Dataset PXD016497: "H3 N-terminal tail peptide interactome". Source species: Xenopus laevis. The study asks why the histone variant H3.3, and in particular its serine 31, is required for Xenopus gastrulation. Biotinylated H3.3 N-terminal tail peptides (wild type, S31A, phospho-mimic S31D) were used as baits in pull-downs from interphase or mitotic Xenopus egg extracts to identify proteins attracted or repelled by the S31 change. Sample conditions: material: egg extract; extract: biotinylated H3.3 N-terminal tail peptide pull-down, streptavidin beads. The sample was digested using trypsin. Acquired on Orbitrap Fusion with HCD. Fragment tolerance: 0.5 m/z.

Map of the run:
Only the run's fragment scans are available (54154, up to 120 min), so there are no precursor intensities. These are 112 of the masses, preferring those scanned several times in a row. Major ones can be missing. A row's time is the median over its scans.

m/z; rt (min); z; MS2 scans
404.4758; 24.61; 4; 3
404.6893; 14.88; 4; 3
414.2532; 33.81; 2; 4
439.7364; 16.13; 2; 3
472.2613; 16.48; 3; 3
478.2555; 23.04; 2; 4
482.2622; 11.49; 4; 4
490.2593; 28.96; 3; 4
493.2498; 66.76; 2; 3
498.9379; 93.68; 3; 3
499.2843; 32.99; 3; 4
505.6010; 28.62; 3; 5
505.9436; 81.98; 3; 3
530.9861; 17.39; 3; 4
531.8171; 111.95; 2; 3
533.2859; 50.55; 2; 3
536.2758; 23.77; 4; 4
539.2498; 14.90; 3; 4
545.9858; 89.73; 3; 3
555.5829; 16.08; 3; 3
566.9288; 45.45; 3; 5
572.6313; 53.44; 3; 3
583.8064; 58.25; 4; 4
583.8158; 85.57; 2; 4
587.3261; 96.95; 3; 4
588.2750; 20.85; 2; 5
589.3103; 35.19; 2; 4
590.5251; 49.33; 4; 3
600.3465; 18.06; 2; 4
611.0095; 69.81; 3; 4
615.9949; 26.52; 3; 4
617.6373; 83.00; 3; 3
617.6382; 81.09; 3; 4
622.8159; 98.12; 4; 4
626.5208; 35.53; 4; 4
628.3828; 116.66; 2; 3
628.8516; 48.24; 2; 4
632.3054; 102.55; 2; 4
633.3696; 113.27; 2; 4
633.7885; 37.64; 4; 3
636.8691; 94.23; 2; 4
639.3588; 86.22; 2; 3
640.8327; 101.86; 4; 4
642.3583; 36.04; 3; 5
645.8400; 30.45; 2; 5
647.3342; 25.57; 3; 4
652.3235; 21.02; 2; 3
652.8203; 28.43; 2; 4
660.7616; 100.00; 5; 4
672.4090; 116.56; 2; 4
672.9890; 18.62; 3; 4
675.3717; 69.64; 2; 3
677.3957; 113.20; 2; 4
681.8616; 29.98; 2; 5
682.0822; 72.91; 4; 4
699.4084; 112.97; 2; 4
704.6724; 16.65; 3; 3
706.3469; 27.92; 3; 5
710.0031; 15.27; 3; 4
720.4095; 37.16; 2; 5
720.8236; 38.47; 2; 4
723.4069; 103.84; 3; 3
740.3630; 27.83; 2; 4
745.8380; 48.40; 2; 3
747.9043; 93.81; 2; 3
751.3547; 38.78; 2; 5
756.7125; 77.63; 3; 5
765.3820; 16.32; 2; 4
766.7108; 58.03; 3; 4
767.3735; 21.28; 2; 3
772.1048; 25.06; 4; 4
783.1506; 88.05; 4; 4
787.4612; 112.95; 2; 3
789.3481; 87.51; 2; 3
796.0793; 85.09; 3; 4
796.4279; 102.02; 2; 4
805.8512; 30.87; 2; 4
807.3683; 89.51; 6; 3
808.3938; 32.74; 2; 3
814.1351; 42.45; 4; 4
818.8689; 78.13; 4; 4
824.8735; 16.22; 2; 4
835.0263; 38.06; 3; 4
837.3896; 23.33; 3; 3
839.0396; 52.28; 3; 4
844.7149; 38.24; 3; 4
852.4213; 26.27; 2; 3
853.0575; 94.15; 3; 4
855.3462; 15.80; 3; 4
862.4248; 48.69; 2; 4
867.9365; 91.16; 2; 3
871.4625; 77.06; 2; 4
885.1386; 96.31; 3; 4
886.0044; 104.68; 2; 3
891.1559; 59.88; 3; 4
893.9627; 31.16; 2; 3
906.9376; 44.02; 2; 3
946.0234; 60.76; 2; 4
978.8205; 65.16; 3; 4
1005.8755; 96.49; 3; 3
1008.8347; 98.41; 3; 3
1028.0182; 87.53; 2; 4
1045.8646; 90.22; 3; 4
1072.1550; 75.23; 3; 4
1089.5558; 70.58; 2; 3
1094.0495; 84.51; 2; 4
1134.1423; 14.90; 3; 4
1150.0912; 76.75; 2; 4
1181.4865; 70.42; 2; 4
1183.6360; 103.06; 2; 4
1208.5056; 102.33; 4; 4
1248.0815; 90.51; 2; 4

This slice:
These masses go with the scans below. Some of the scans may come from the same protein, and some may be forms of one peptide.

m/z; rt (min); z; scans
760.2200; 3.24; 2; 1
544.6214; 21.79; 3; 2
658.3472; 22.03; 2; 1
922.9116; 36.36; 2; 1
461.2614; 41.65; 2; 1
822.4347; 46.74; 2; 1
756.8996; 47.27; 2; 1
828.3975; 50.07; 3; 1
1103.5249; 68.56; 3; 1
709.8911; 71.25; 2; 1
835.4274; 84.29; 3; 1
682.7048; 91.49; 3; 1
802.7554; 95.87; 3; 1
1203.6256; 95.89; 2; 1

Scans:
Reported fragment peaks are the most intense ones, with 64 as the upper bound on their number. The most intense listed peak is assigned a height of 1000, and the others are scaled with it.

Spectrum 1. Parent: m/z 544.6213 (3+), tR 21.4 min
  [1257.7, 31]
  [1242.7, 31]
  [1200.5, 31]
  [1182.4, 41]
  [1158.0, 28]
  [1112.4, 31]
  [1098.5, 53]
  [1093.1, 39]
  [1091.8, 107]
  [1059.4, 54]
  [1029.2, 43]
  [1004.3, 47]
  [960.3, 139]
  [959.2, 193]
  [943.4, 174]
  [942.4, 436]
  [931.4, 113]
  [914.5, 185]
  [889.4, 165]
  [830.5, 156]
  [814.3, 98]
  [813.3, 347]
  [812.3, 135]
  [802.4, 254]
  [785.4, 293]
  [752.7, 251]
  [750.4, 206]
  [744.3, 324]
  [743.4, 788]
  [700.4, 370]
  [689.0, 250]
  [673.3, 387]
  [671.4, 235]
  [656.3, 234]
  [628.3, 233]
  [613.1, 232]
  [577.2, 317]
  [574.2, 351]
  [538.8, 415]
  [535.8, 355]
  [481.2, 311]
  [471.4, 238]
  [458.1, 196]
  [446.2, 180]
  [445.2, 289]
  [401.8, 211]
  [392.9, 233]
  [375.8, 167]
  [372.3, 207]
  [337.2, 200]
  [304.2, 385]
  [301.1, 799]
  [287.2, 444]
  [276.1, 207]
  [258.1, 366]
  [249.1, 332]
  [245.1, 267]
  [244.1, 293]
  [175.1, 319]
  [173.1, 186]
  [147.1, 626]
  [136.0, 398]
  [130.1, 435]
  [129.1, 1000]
Shortlist:
- FRPLNDSEVVRGDK (prob. 99%)
Labelled peaks: y1-H2O = 129.1, y1 = 147.1, y2-H2O = 244.1, b4^2 = 258.1, a2 = 276.1, b2 = 304.2, y6^2 = 337.2, b6^2 = 372.3, y7-H2O^2 = 392.9, y7^2 = 401.8, y8^2 = 445.2, b8-H2O^2 = 471.4, precursor-H2O^3 = 538.8, y5 = 574.2, b5 = 628.3, y6 = 673.3, b6 or b13^2 = 743.4, y7-NH3 = 785.4, y7 = 802.4, b7 = 830.5, y8 = 889.4, b8 = 959.2, b8 iso1 = 960.3, y9 = 1004.3

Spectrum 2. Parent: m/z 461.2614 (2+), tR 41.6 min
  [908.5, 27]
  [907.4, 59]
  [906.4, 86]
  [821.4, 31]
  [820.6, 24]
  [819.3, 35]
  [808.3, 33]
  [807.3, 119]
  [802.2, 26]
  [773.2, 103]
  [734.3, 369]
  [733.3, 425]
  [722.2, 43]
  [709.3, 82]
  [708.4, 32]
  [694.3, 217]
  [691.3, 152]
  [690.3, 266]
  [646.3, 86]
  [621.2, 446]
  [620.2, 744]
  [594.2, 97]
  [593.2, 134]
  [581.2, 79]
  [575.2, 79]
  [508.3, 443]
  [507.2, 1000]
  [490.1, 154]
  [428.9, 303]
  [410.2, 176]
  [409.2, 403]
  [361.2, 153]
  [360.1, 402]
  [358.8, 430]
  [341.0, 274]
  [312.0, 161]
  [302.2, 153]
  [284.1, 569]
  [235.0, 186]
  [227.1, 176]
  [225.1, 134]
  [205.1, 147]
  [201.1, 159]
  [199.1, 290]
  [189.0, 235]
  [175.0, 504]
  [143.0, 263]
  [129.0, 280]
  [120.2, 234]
Shortlist:
- STLLFGQR (prob. 85%)
Labelled peaks: y1 = 175.0, b2 = 189.0, b3-H2O = 284.1, b3 = 302.2, y3 = 360.1, y4-NH3 = 490.1, y4 = 507.2, y4 iso1 = 508.3, y5 = 620.2, y6 = 733.3

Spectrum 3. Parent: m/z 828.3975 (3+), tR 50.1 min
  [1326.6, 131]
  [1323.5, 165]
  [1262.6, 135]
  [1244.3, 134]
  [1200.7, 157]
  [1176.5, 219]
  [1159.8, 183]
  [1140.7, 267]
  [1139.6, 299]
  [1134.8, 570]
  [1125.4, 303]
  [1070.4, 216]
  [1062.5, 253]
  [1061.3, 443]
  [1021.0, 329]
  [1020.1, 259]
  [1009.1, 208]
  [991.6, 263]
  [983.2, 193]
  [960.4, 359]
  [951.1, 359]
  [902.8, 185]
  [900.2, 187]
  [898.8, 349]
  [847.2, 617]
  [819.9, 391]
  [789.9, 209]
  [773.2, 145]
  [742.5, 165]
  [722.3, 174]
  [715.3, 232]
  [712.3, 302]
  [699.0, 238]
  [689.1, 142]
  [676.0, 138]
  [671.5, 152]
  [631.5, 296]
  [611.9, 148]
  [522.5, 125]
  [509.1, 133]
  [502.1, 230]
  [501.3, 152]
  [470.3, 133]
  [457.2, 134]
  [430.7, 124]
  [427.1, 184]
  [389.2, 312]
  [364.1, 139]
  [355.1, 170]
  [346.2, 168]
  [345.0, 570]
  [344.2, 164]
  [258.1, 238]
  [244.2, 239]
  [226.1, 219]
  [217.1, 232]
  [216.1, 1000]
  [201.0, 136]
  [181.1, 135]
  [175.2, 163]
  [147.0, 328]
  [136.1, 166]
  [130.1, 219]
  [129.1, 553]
Shortlist:
- SQEVEDKSKEFDTLSEELNQK (prob. 99%)
Labelled peaks: y1-H2O = 129.1, y1 = 147.0, b2 = 216.1, y2-NH3 = 258.1, b3 = 345.0, y3 = 389.2, b4-NH3 = 427.1, y4 = 502.1, y7 = 847.2, y15^2 = 898.8, y8 = 960.4, b17^2 = 991.6, y17^2 = 1021.0, y9 = 1061.3, y9 iso1 = 1062.5, y18^2 = 1070.4, y19^2 = 1134.8, y10 = 1176.5, y11 = 1323.5

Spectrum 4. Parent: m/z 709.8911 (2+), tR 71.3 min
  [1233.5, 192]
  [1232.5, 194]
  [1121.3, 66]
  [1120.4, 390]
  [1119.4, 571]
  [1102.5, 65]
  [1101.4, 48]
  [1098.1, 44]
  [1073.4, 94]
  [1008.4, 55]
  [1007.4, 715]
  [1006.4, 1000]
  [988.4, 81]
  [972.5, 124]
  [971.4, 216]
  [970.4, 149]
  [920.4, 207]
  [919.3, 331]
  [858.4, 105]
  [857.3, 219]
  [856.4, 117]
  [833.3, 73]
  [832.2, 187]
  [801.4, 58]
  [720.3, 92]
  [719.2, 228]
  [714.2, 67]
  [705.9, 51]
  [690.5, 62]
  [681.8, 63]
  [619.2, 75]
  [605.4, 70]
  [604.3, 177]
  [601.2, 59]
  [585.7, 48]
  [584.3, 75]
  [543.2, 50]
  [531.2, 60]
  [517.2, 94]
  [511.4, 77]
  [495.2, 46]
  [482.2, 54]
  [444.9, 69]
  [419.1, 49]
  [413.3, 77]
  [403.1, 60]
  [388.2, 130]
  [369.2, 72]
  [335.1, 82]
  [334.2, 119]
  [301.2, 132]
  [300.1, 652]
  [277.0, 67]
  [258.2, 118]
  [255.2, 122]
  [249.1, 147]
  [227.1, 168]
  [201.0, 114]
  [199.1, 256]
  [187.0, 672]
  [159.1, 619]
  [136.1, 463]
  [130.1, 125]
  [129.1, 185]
Shortlist:
- SVILSSLDSELQK (prob. 99%)
Labelled peaks: a2 = 159.1, b2 = 187.0, b3 = 300.1, y3 = 388.2, b4 = 413.3, b5-H2O = 482.2, y4 = 517.2, y5 = 604.3, y5 iso1 = 605.4, y6 = 719.2, y6 iso1 = 720.3, y7 = 832.2, y7 iso1 = 833.3, y8 = 919.3, y8 iso1 = 920.4, y9-H2O = 988.4, y9 = 1006.4, y9 iso1 = 1007.4, y10-H2O = 1101.4, y10-NH3 = 1102.5, y10 = 1119.4, y10 iso1 = 1120.4, y11 = 1232.5

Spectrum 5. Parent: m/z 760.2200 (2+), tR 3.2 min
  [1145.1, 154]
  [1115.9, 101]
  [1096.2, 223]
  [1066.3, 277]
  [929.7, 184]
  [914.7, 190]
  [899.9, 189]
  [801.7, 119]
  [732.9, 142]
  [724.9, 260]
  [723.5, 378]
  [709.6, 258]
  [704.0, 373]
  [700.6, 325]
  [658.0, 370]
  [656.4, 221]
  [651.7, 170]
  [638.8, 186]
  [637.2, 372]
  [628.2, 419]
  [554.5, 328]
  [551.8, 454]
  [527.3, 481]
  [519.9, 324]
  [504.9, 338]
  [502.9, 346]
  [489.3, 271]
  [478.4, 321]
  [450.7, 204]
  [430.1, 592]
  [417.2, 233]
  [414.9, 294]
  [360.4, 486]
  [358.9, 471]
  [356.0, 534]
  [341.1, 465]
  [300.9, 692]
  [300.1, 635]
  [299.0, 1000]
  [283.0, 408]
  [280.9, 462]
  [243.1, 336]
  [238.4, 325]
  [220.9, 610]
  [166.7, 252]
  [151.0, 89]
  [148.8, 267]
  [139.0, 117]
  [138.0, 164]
Shortlist: not identified

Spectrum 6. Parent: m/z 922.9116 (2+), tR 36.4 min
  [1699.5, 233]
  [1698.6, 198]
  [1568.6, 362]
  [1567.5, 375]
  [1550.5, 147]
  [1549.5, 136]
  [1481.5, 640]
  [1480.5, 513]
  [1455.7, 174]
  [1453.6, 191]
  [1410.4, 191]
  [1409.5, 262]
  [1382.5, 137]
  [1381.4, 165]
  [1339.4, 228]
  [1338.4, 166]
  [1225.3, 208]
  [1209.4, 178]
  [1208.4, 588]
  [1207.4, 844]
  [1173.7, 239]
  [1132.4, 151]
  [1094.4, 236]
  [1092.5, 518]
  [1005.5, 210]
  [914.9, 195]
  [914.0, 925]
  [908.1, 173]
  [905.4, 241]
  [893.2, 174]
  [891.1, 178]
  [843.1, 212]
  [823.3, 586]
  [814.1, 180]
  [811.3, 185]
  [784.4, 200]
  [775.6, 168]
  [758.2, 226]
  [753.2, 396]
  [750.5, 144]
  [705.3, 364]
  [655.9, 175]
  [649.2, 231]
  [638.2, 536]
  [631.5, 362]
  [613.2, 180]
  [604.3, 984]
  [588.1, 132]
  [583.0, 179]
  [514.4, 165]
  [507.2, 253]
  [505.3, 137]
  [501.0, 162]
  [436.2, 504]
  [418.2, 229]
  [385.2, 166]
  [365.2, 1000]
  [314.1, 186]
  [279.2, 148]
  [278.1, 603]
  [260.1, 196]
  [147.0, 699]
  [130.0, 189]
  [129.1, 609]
Shortlist:
- LSEQAERYDDMAASMK (prob. 99%)
Labelled peaks: y1-H2O = 129.1, y1 = 147.0, y2-H2O = 260.1, y2 = 278.1, y3 = 365.2, y4-H2O = 418.2, y4 = 436.2, a5 = 501.0, y5 = 507.2, b10^2 = 604.3, y6 = 638.2, b12^2 = 705.3, y7 = 753.2, y13^2 = 758.2, b14^2 = 784.4, b7 or y14-H2O^2 = 814.1, y14^2 = 823.3, precursor-H2O^2 = 914.0, b9 = 1092.5, b10 = 1207.4, b10 iso1 = 1208.4, b11 = 1338.4, b12 = 1409.5, b12 iso1 = 1410.4, b13 = 1480.5, b14-H2O = 1549.5, b14-NH3 = 1550.5, b14 = 1567.5, b14 iso1 = 1568.6, b15 = 1698.6, b15 iso1 = 1699.5

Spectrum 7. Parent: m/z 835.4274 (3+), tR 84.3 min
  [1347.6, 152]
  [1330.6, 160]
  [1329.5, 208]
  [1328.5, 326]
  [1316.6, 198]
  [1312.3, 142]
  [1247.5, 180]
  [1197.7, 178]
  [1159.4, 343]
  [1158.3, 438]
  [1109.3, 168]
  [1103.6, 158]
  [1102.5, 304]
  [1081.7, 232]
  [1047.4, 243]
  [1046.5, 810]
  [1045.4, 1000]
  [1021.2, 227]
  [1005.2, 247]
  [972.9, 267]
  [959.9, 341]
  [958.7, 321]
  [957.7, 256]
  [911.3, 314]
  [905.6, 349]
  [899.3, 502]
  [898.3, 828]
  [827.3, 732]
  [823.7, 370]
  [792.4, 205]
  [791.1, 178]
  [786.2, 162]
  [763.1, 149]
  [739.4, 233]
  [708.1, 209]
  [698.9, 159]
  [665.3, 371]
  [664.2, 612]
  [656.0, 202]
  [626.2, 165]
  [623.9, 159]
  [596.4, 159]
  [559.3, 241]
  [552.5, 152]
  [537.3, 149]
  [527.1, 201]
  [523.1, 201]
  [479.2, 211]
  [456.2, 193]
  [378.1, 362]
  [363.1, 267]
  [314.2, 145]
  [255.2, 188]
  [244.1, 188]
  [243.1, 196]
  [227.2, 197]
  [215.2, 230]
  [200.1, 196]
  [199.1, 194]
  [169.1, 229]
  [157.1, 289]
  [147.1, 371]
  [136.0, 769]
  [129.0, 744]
Shortlist:
- AIVKDVLDGYNGTIFAYGQTSSGK (prob. 99%)
Labelled peaks: y1-H2O = 129.0, immonium Y = 136.0, y1 = 147.1, a2 = 157.1, y4 = 378.1, b9^2 = 456.2, y5 = 479.2, y10^2 = 523.1, b5 = 527.1, b6 = 626.2, y7 = 664.2, b7 = 739.4, y8 = 827.3, y9 = 898.3, y9 iso1 = 899.3, b9 = 911.3, y10 = 1045.4, y10 iso1 = 1046.5, y11 = 1158.3, y11 iso1 = 1159.4, y13 = 1316.6, b13-H2O = 1328.5, b13-H2O iso1 = 1329.5

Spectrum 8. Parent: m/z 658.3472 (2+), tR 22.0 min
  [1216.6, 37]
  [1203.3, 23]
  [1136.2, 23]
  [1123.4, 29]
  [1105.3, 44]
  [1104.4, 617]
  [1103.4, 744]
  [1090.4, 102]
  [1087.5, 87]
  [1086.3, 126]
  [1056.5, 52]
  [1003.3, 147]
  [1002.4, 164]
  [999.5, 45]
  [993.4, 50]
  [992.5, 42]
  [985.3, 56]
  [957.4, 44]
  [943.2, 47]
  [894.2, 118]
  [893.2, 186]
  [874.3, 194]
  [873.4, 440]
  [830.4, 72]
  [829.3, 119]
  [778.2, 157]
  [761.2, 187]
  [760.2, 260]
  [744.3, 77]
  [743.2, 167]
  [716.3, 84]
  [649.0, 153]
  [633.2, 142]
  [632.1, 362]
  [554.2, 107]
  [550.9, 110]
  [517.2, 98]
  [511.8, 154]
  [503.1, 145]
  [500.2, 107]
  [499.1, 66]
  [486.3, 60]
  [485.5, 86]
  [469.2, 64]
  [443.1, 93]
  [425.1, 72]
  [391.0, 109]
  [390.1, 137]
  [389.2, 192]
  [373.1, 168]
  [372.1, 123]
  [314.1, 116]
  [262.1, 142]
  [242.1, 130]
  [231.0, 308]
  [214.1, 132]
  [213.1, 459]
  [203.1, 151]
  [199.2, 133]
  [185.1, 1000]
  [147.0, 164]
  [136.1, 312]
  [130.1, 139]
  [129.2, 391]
Shortlist:
- VITELQDQNQK (prob. 99%)
Labelled peaks: y1-H2O or y2-H2O^2 = 129.2, y1 = 147.0, a2 = 185.1, b2 = 213.1, b3 = 314.1, y3-NH3 = 372.1, y3 = 389.2, b4-H2O = 425.1, b4 = 443.1, y4-H2O = 499.1, y4-NH3 = 500.2, y4 = 517.2, y5 = 632.1, y5 iso1 = 633.2, y6 = 760.2, y7 = 873.4, y7 iso1 = 874.3, y8-NH3 = 985.3, y8 = 1002.4, y9 = 1103.4, y9 iso1 = 1104.4, y10 = 1216.6

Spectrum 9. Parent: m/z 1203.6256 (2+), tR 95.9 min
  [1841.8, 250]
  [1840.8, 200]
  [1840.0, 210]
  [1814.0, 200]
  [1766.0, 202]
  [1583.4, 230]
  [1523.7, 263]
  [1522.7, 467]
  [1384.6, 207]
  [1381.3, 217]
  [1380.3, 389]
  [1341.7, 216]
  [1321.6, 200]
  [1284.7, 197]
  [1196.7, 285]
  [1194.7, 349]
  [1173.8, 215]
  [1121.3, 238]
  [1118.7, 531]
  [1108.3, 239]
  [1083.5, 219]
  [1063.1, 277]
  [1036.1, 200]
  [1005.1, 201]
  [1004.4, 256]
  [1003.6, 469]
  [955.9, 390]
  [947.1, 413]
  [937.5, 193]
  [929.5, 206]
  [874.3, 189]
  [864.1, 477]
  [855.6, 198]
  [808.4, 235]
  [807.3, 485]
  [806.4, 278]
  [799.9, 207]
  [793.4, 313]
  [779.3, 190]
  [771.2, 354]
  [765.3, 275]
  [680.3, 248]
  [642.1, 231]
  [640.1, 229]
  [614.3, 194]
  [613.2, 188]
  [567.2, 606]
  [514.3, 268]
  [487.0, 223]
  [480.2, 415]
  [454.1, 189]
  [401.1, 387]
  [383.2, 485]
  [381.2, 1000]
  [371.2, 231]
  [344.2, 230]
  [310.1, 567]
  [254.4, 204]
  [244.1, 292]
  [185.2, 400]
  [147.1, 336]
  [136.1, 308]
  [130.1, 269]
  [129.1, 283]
Shortlist:
- AVTELGAELSNEERNLLSVAYK (prob. 99%)
Labelled peaks: y1-H2O = 129.1, immonium Y = 136.1, y1 = 147.1, a3 = 244.1, y2 = 310.1, y3 = 381.2, b4-H2O = 383.2, b4 = 401.1, y4 = 480.2, b5 = 514.3, y5 = 567.2, a7 = 614.3, y6 = 680.3, b8 = 771.2, y7 = 793.4, b15^2 = 807.3, b16^2 = 864.1, y17^2 = 947.1, y18^2 = 1003.6, y20^2 = 1118.7, precursor-H2O^2 = 1194.7, y11 = 1321.6, y13 = 1522.7, y13 iso1 = 1523.7, b17 = 1840.0

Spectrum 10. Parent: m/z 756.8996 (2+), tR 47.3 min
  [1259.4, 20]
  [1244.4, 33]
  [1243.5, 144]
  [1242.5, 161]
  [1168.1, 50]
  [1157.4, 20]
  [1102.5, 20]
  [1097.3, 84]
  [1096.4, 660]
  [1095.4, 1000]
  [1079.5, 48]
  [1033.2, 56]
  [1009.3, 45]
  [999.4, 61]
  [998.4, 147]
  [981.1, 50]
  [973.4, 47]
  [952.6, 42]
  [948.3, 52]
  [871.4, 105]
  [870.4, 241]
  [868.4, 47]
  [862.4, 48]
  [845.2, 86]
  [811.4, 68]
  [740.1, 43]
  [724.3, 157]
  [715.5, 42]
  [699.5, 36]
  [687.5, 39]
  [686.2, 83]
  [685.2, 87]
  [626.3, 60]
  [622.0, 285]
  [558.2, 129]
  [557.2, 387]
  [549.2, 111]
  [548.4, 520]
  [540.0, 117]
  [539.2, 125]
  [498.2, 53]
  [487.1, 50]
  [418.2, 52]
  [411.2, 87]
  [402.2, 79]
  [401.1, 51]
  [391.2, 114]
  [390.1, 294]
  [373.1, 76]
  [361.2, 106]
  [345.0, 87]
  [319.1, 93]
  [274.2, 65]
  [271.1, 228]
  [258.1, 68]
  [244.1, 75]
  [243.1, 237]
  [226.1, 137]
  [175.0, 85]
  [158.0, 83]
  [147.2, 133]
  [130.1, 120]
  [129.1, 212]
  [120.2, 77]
Shortlist:
- GGGVFPQNAQPVSVR (prob. 99%)
Labelled peaks: y1-NH3 = 158.0, y1 = 175.0, a4 = 243.1, b4 = 271.1, y2 = 274.2, y3 = 361.2, a5 = 390.1, b5-NH3 = 401.1, b5 = 418.2, a6 = 487.1, y5-H2O or y10-H2O^2 = 539.2, y10^2 = 548.4, y5 = 557.2, y5 iso1 = 558.2, y11^2 = 622.0, b7-NH3 = 626.3, y6 = 685.2, b9-NH3 = 811.4, y8 = 870.4, y8 iso1 = 871.4, y9 = 998.4, y9 iso1 = 999.4, y10 = 1095.4, y10 iso1 = 1096.4, y11 = 1242.5, y11 iso1 = 1243.5

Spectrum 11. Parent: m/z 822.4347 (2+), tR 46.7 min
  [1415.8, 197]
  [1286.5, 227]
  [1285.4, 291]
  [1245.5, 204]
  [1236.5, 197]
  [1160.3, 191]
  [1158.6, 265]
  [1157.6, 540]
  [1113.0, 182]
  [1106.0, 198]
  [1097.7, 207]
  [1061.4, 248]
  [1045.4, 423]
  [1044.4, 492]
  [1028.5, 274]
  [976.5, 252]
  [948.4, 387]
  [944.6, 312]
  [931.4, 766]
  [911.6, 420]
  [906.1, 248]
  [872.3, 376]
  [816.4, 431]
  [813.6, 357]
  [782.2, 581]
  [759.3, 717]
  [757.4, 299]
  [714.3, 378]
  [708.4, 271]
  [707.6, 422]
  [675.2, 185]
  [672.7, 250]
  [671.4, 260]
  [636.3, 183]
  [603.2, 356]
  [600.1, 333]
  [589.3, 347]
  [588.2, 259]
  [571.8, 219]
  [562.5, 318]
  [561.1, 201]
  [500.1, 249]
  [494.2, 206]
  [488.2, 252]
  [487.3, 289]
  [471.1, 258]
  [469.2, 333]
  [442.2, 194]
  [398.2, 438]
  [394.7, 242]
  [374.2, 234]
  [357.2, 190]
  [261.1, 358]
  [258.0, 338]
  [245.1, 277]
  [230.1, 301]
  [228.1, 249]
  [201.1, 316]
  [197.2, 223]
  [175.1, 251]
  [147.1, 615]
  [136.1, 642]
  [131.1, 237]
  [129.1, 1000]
Shortlist:
- TGAEGALLDEAKNINK (prob. 99%)
Labelled peaks: y1-H2O = 129.1, a2 = 131.1, y1 = 147.1, b3 = 230.1, y2 = 261.1, y3-NH3 = 357.2, y3 = 374.2, b5-H2O = 398.2, b6-H2O = 469.2, b6 = 487.3, y4 = 488.2, b7 = 600.1, precursor-H2O^2 = 813.6, y7 = 816.4, y8 = 931.4, b11 = 1028.5, y9 = 1044.4, y10 = 1157.6, y10 iso1 = 1158.6

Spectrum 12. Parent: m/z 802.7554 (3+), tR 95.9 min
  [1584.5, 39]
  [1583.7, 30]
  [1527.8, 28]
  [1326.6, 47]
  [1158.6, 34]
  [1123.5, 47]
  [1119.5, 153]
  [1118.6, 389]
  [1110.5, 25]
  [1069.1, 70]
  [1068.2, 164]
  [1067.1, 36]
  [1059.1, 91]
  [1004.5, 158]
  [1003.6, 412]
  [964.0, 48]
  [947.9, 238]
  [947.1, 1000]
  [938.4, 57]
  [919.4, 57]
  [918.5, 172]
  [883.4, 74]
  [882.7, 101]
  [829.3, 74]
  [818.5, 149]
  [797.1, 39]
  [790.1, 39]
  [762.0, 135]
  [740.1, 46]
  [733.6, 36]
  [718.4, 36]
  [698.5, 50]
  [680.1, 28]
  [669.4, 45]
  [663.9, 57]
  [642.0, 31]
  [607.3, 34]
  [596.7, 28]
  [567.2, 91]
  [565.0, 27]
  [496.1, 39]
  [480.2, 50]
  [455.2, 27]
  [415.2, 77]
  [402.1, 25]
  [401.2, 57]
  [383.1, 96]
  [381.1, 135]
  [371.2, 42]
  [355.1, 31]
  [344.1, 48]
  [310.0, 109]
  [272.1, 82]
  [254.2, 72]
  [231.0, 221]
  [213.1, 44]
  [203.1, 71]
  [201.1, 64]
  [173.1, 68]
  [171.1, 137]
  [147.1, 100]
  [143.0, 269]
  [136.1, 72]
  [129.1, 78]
Same neutral mass as scan 9, in a different charge state and at about the same time. Recurring here: that scan's y1, y2, y3, y4, y5, y17^2, y18^2 and y20^2.
Shortlist:
- AVTELGAELSNEERNLLSVAYK (prob. 99%)
Labelled peaks: y1-H2O = 129.1, immonium Y = 136.1, a2 = 143.0, y1 = 147.1, b2 = 171.1, b3-H2O = 254.2, b3 = 272.1, y2 = 310.0, y3 = 381.1, b4-H2O = 383.1, b4 = 401.2, y4 = 480.2, y5 = 567.2, y12^2 = 718.4, y13^2 = 762.0, y14^2 = 818.5, y15^2 = 882.7, y16^2 = 918.5, y17^2 = 947.1, b18^2 = 964.0, y18^2 = 1003.6, y19-H2O^2 = 1059.1, y19^2 = 1068.2, y20^2 = 1118.6, b13-NH3 = 1326.6

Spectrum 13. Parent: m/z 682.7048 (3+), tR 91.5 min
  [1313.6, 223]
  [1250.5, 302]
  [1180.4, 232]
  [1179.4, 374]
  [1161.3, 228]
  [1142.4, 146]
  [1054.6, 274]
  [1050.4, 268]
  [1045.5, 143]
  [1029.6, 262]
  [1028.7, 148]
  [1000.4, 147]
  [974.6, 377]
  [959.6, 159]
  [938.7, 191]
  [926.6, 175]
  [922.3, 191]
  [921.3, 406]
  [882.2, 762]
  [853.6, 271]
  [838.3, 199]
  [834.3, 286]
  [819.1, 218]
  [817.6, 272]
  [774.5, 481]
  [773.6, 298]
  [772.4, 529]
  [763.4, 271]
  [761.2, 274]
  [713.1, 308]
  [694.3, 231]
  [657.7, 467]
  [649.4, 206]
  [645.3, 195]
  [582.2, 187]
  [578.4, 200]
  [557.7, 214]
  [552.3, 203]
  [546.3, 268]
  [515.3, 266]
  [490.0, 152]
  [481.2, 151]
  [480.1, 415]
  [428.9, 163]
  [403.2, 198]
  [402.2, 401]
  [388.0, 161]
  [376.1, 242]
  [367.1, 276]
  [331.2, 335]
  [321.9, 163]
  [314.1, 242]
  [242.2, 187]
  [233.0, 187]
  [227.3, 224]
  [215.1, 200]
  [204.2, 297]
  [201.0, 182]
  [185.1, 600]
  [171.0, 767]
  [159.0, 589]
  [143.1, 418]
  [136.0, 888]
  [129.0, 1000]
Shortlist:
- VALGYTQGDIGHALGILYGK (prob. 99%)
Labelled peaks: y1-H2O = 129.0, immonium Y = 136.0, a2 = 143.1, b2 = 171.0, y2 = 204.2, y3 = 367.1, y4 = 480.1, y4 iso1 = 481.2, y10^2 or y15^3 = 515.3, y13^2 = 657.7, y7 = 763.4, y15^2 or b8-H2O = 772.4, y8 = 834.3, y16^2 = 853.6, y17^2 = 882.2, y18^2 = 938.7, b10-H2O = 1000.4, y13 = 1313.6

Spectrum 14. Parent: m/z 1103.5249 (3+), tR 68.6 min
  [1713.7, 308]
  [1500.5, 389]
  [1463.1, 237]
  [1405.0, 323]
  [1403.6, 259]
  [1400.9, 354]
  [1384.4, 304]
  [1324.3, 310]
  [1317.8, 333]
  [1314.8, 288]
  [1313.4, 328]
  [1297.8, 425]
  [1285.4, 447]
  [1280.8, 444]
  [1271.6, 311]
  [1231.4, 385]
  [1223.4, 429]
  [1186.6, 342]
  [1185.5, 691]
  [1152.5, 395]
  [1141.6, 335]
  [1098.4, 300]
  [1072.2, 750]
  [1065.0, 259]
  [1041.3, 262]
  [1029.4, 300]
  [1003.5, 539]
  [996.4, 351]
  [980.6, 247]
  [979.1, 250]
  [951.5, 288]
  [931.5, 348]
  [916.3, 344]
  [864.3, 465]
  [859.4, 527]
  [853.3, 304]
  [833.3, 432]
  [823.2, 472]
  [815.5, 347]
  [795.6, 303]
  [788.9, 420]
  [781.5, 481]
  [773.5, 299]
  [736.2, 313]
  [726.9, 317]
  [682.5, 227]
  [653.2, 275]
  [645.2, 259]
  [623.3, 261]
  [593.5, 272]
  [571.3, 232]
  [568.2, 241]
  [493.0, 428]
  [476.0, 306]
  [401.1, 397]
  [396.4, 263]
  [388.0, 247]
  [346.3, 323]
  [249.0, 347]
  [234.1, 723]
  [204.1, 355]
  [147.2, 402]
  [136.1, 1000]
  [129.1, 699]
Shortlist:
- YLSEVASGDSKQETVANSQQAYQEAFEISK as its M+1 isotope (prob. 90%)
Labelled peaks: immonium Y = 136.1, y1 = 147.2, y2 = 234.1, a2 = 249.0, y4 = 476.0, b4 = 493.0, y10^2 = 593.5, y5 = 623.3, b6-H2O = 645.2, y7 = 823.2, b16^2 = 833.3, y8 = 951.5, y10 = 1185.5, y10 iso1 = 1186.6, y11 = 1313.4, y15 = 1713.7

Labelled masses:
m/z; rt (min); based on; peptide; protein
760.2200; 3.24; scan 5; unknown; -
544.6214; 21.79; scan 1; FRPLNDSEVVRGDK; KHC
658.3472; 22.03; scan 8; VITELQDQNQK; KHC
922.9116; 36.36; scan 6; LSEQAERYDDMAASMK; ywhab-b (or a close relative)
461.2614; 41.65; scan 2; STLLFGQR; KHC
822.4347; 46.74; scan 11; TGAEGALLDEAKNINK; KHC
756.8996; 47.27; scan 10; GGGVFPQNAQPVSVR; a variant or close relative of KHC
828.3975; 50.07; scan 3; SQEVEDKSKEFDTLSEELNQK; a variant or close relative of KHC
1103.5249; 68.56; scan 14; YLSEVASGDSKQETVANSQQAYQEAFEISK as its M+1 isotope; ywhab-b
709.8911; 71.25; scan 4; SVILSSLDSELQK; KHC
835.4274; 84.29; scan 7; AIVKDVLDGYNGTIFAYGQTSSGK; KHC
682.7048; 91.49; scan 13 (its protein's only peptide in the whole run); VALGYTQGDIGHALGILYGK; pou5f1.3 (rests on one peptide)
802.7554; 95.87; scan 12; AVTELGAELSNEERNLLSVAYK; ywhab-b (or a close relative)
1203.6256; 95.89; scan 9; AVTELGAELSNEERNLLSVAYK; ywhab-b (or a close relative)

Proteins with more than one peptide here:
- Scans 1, 2, 3, 4, 7, 8, 10 and 11: 8 peptides of Kinesin-like protein (KHC, A5XAW2) or of its close relatives.
- Scans 6, 9, 12 and 14: 3 peptides of 14-3-3 protein beta/alpha-B (ywhab-b, Q8AVQ3). These scans cover residues 12-49 and 128-157 of its 244 residues. 2 of the peptides could also come from a close relative.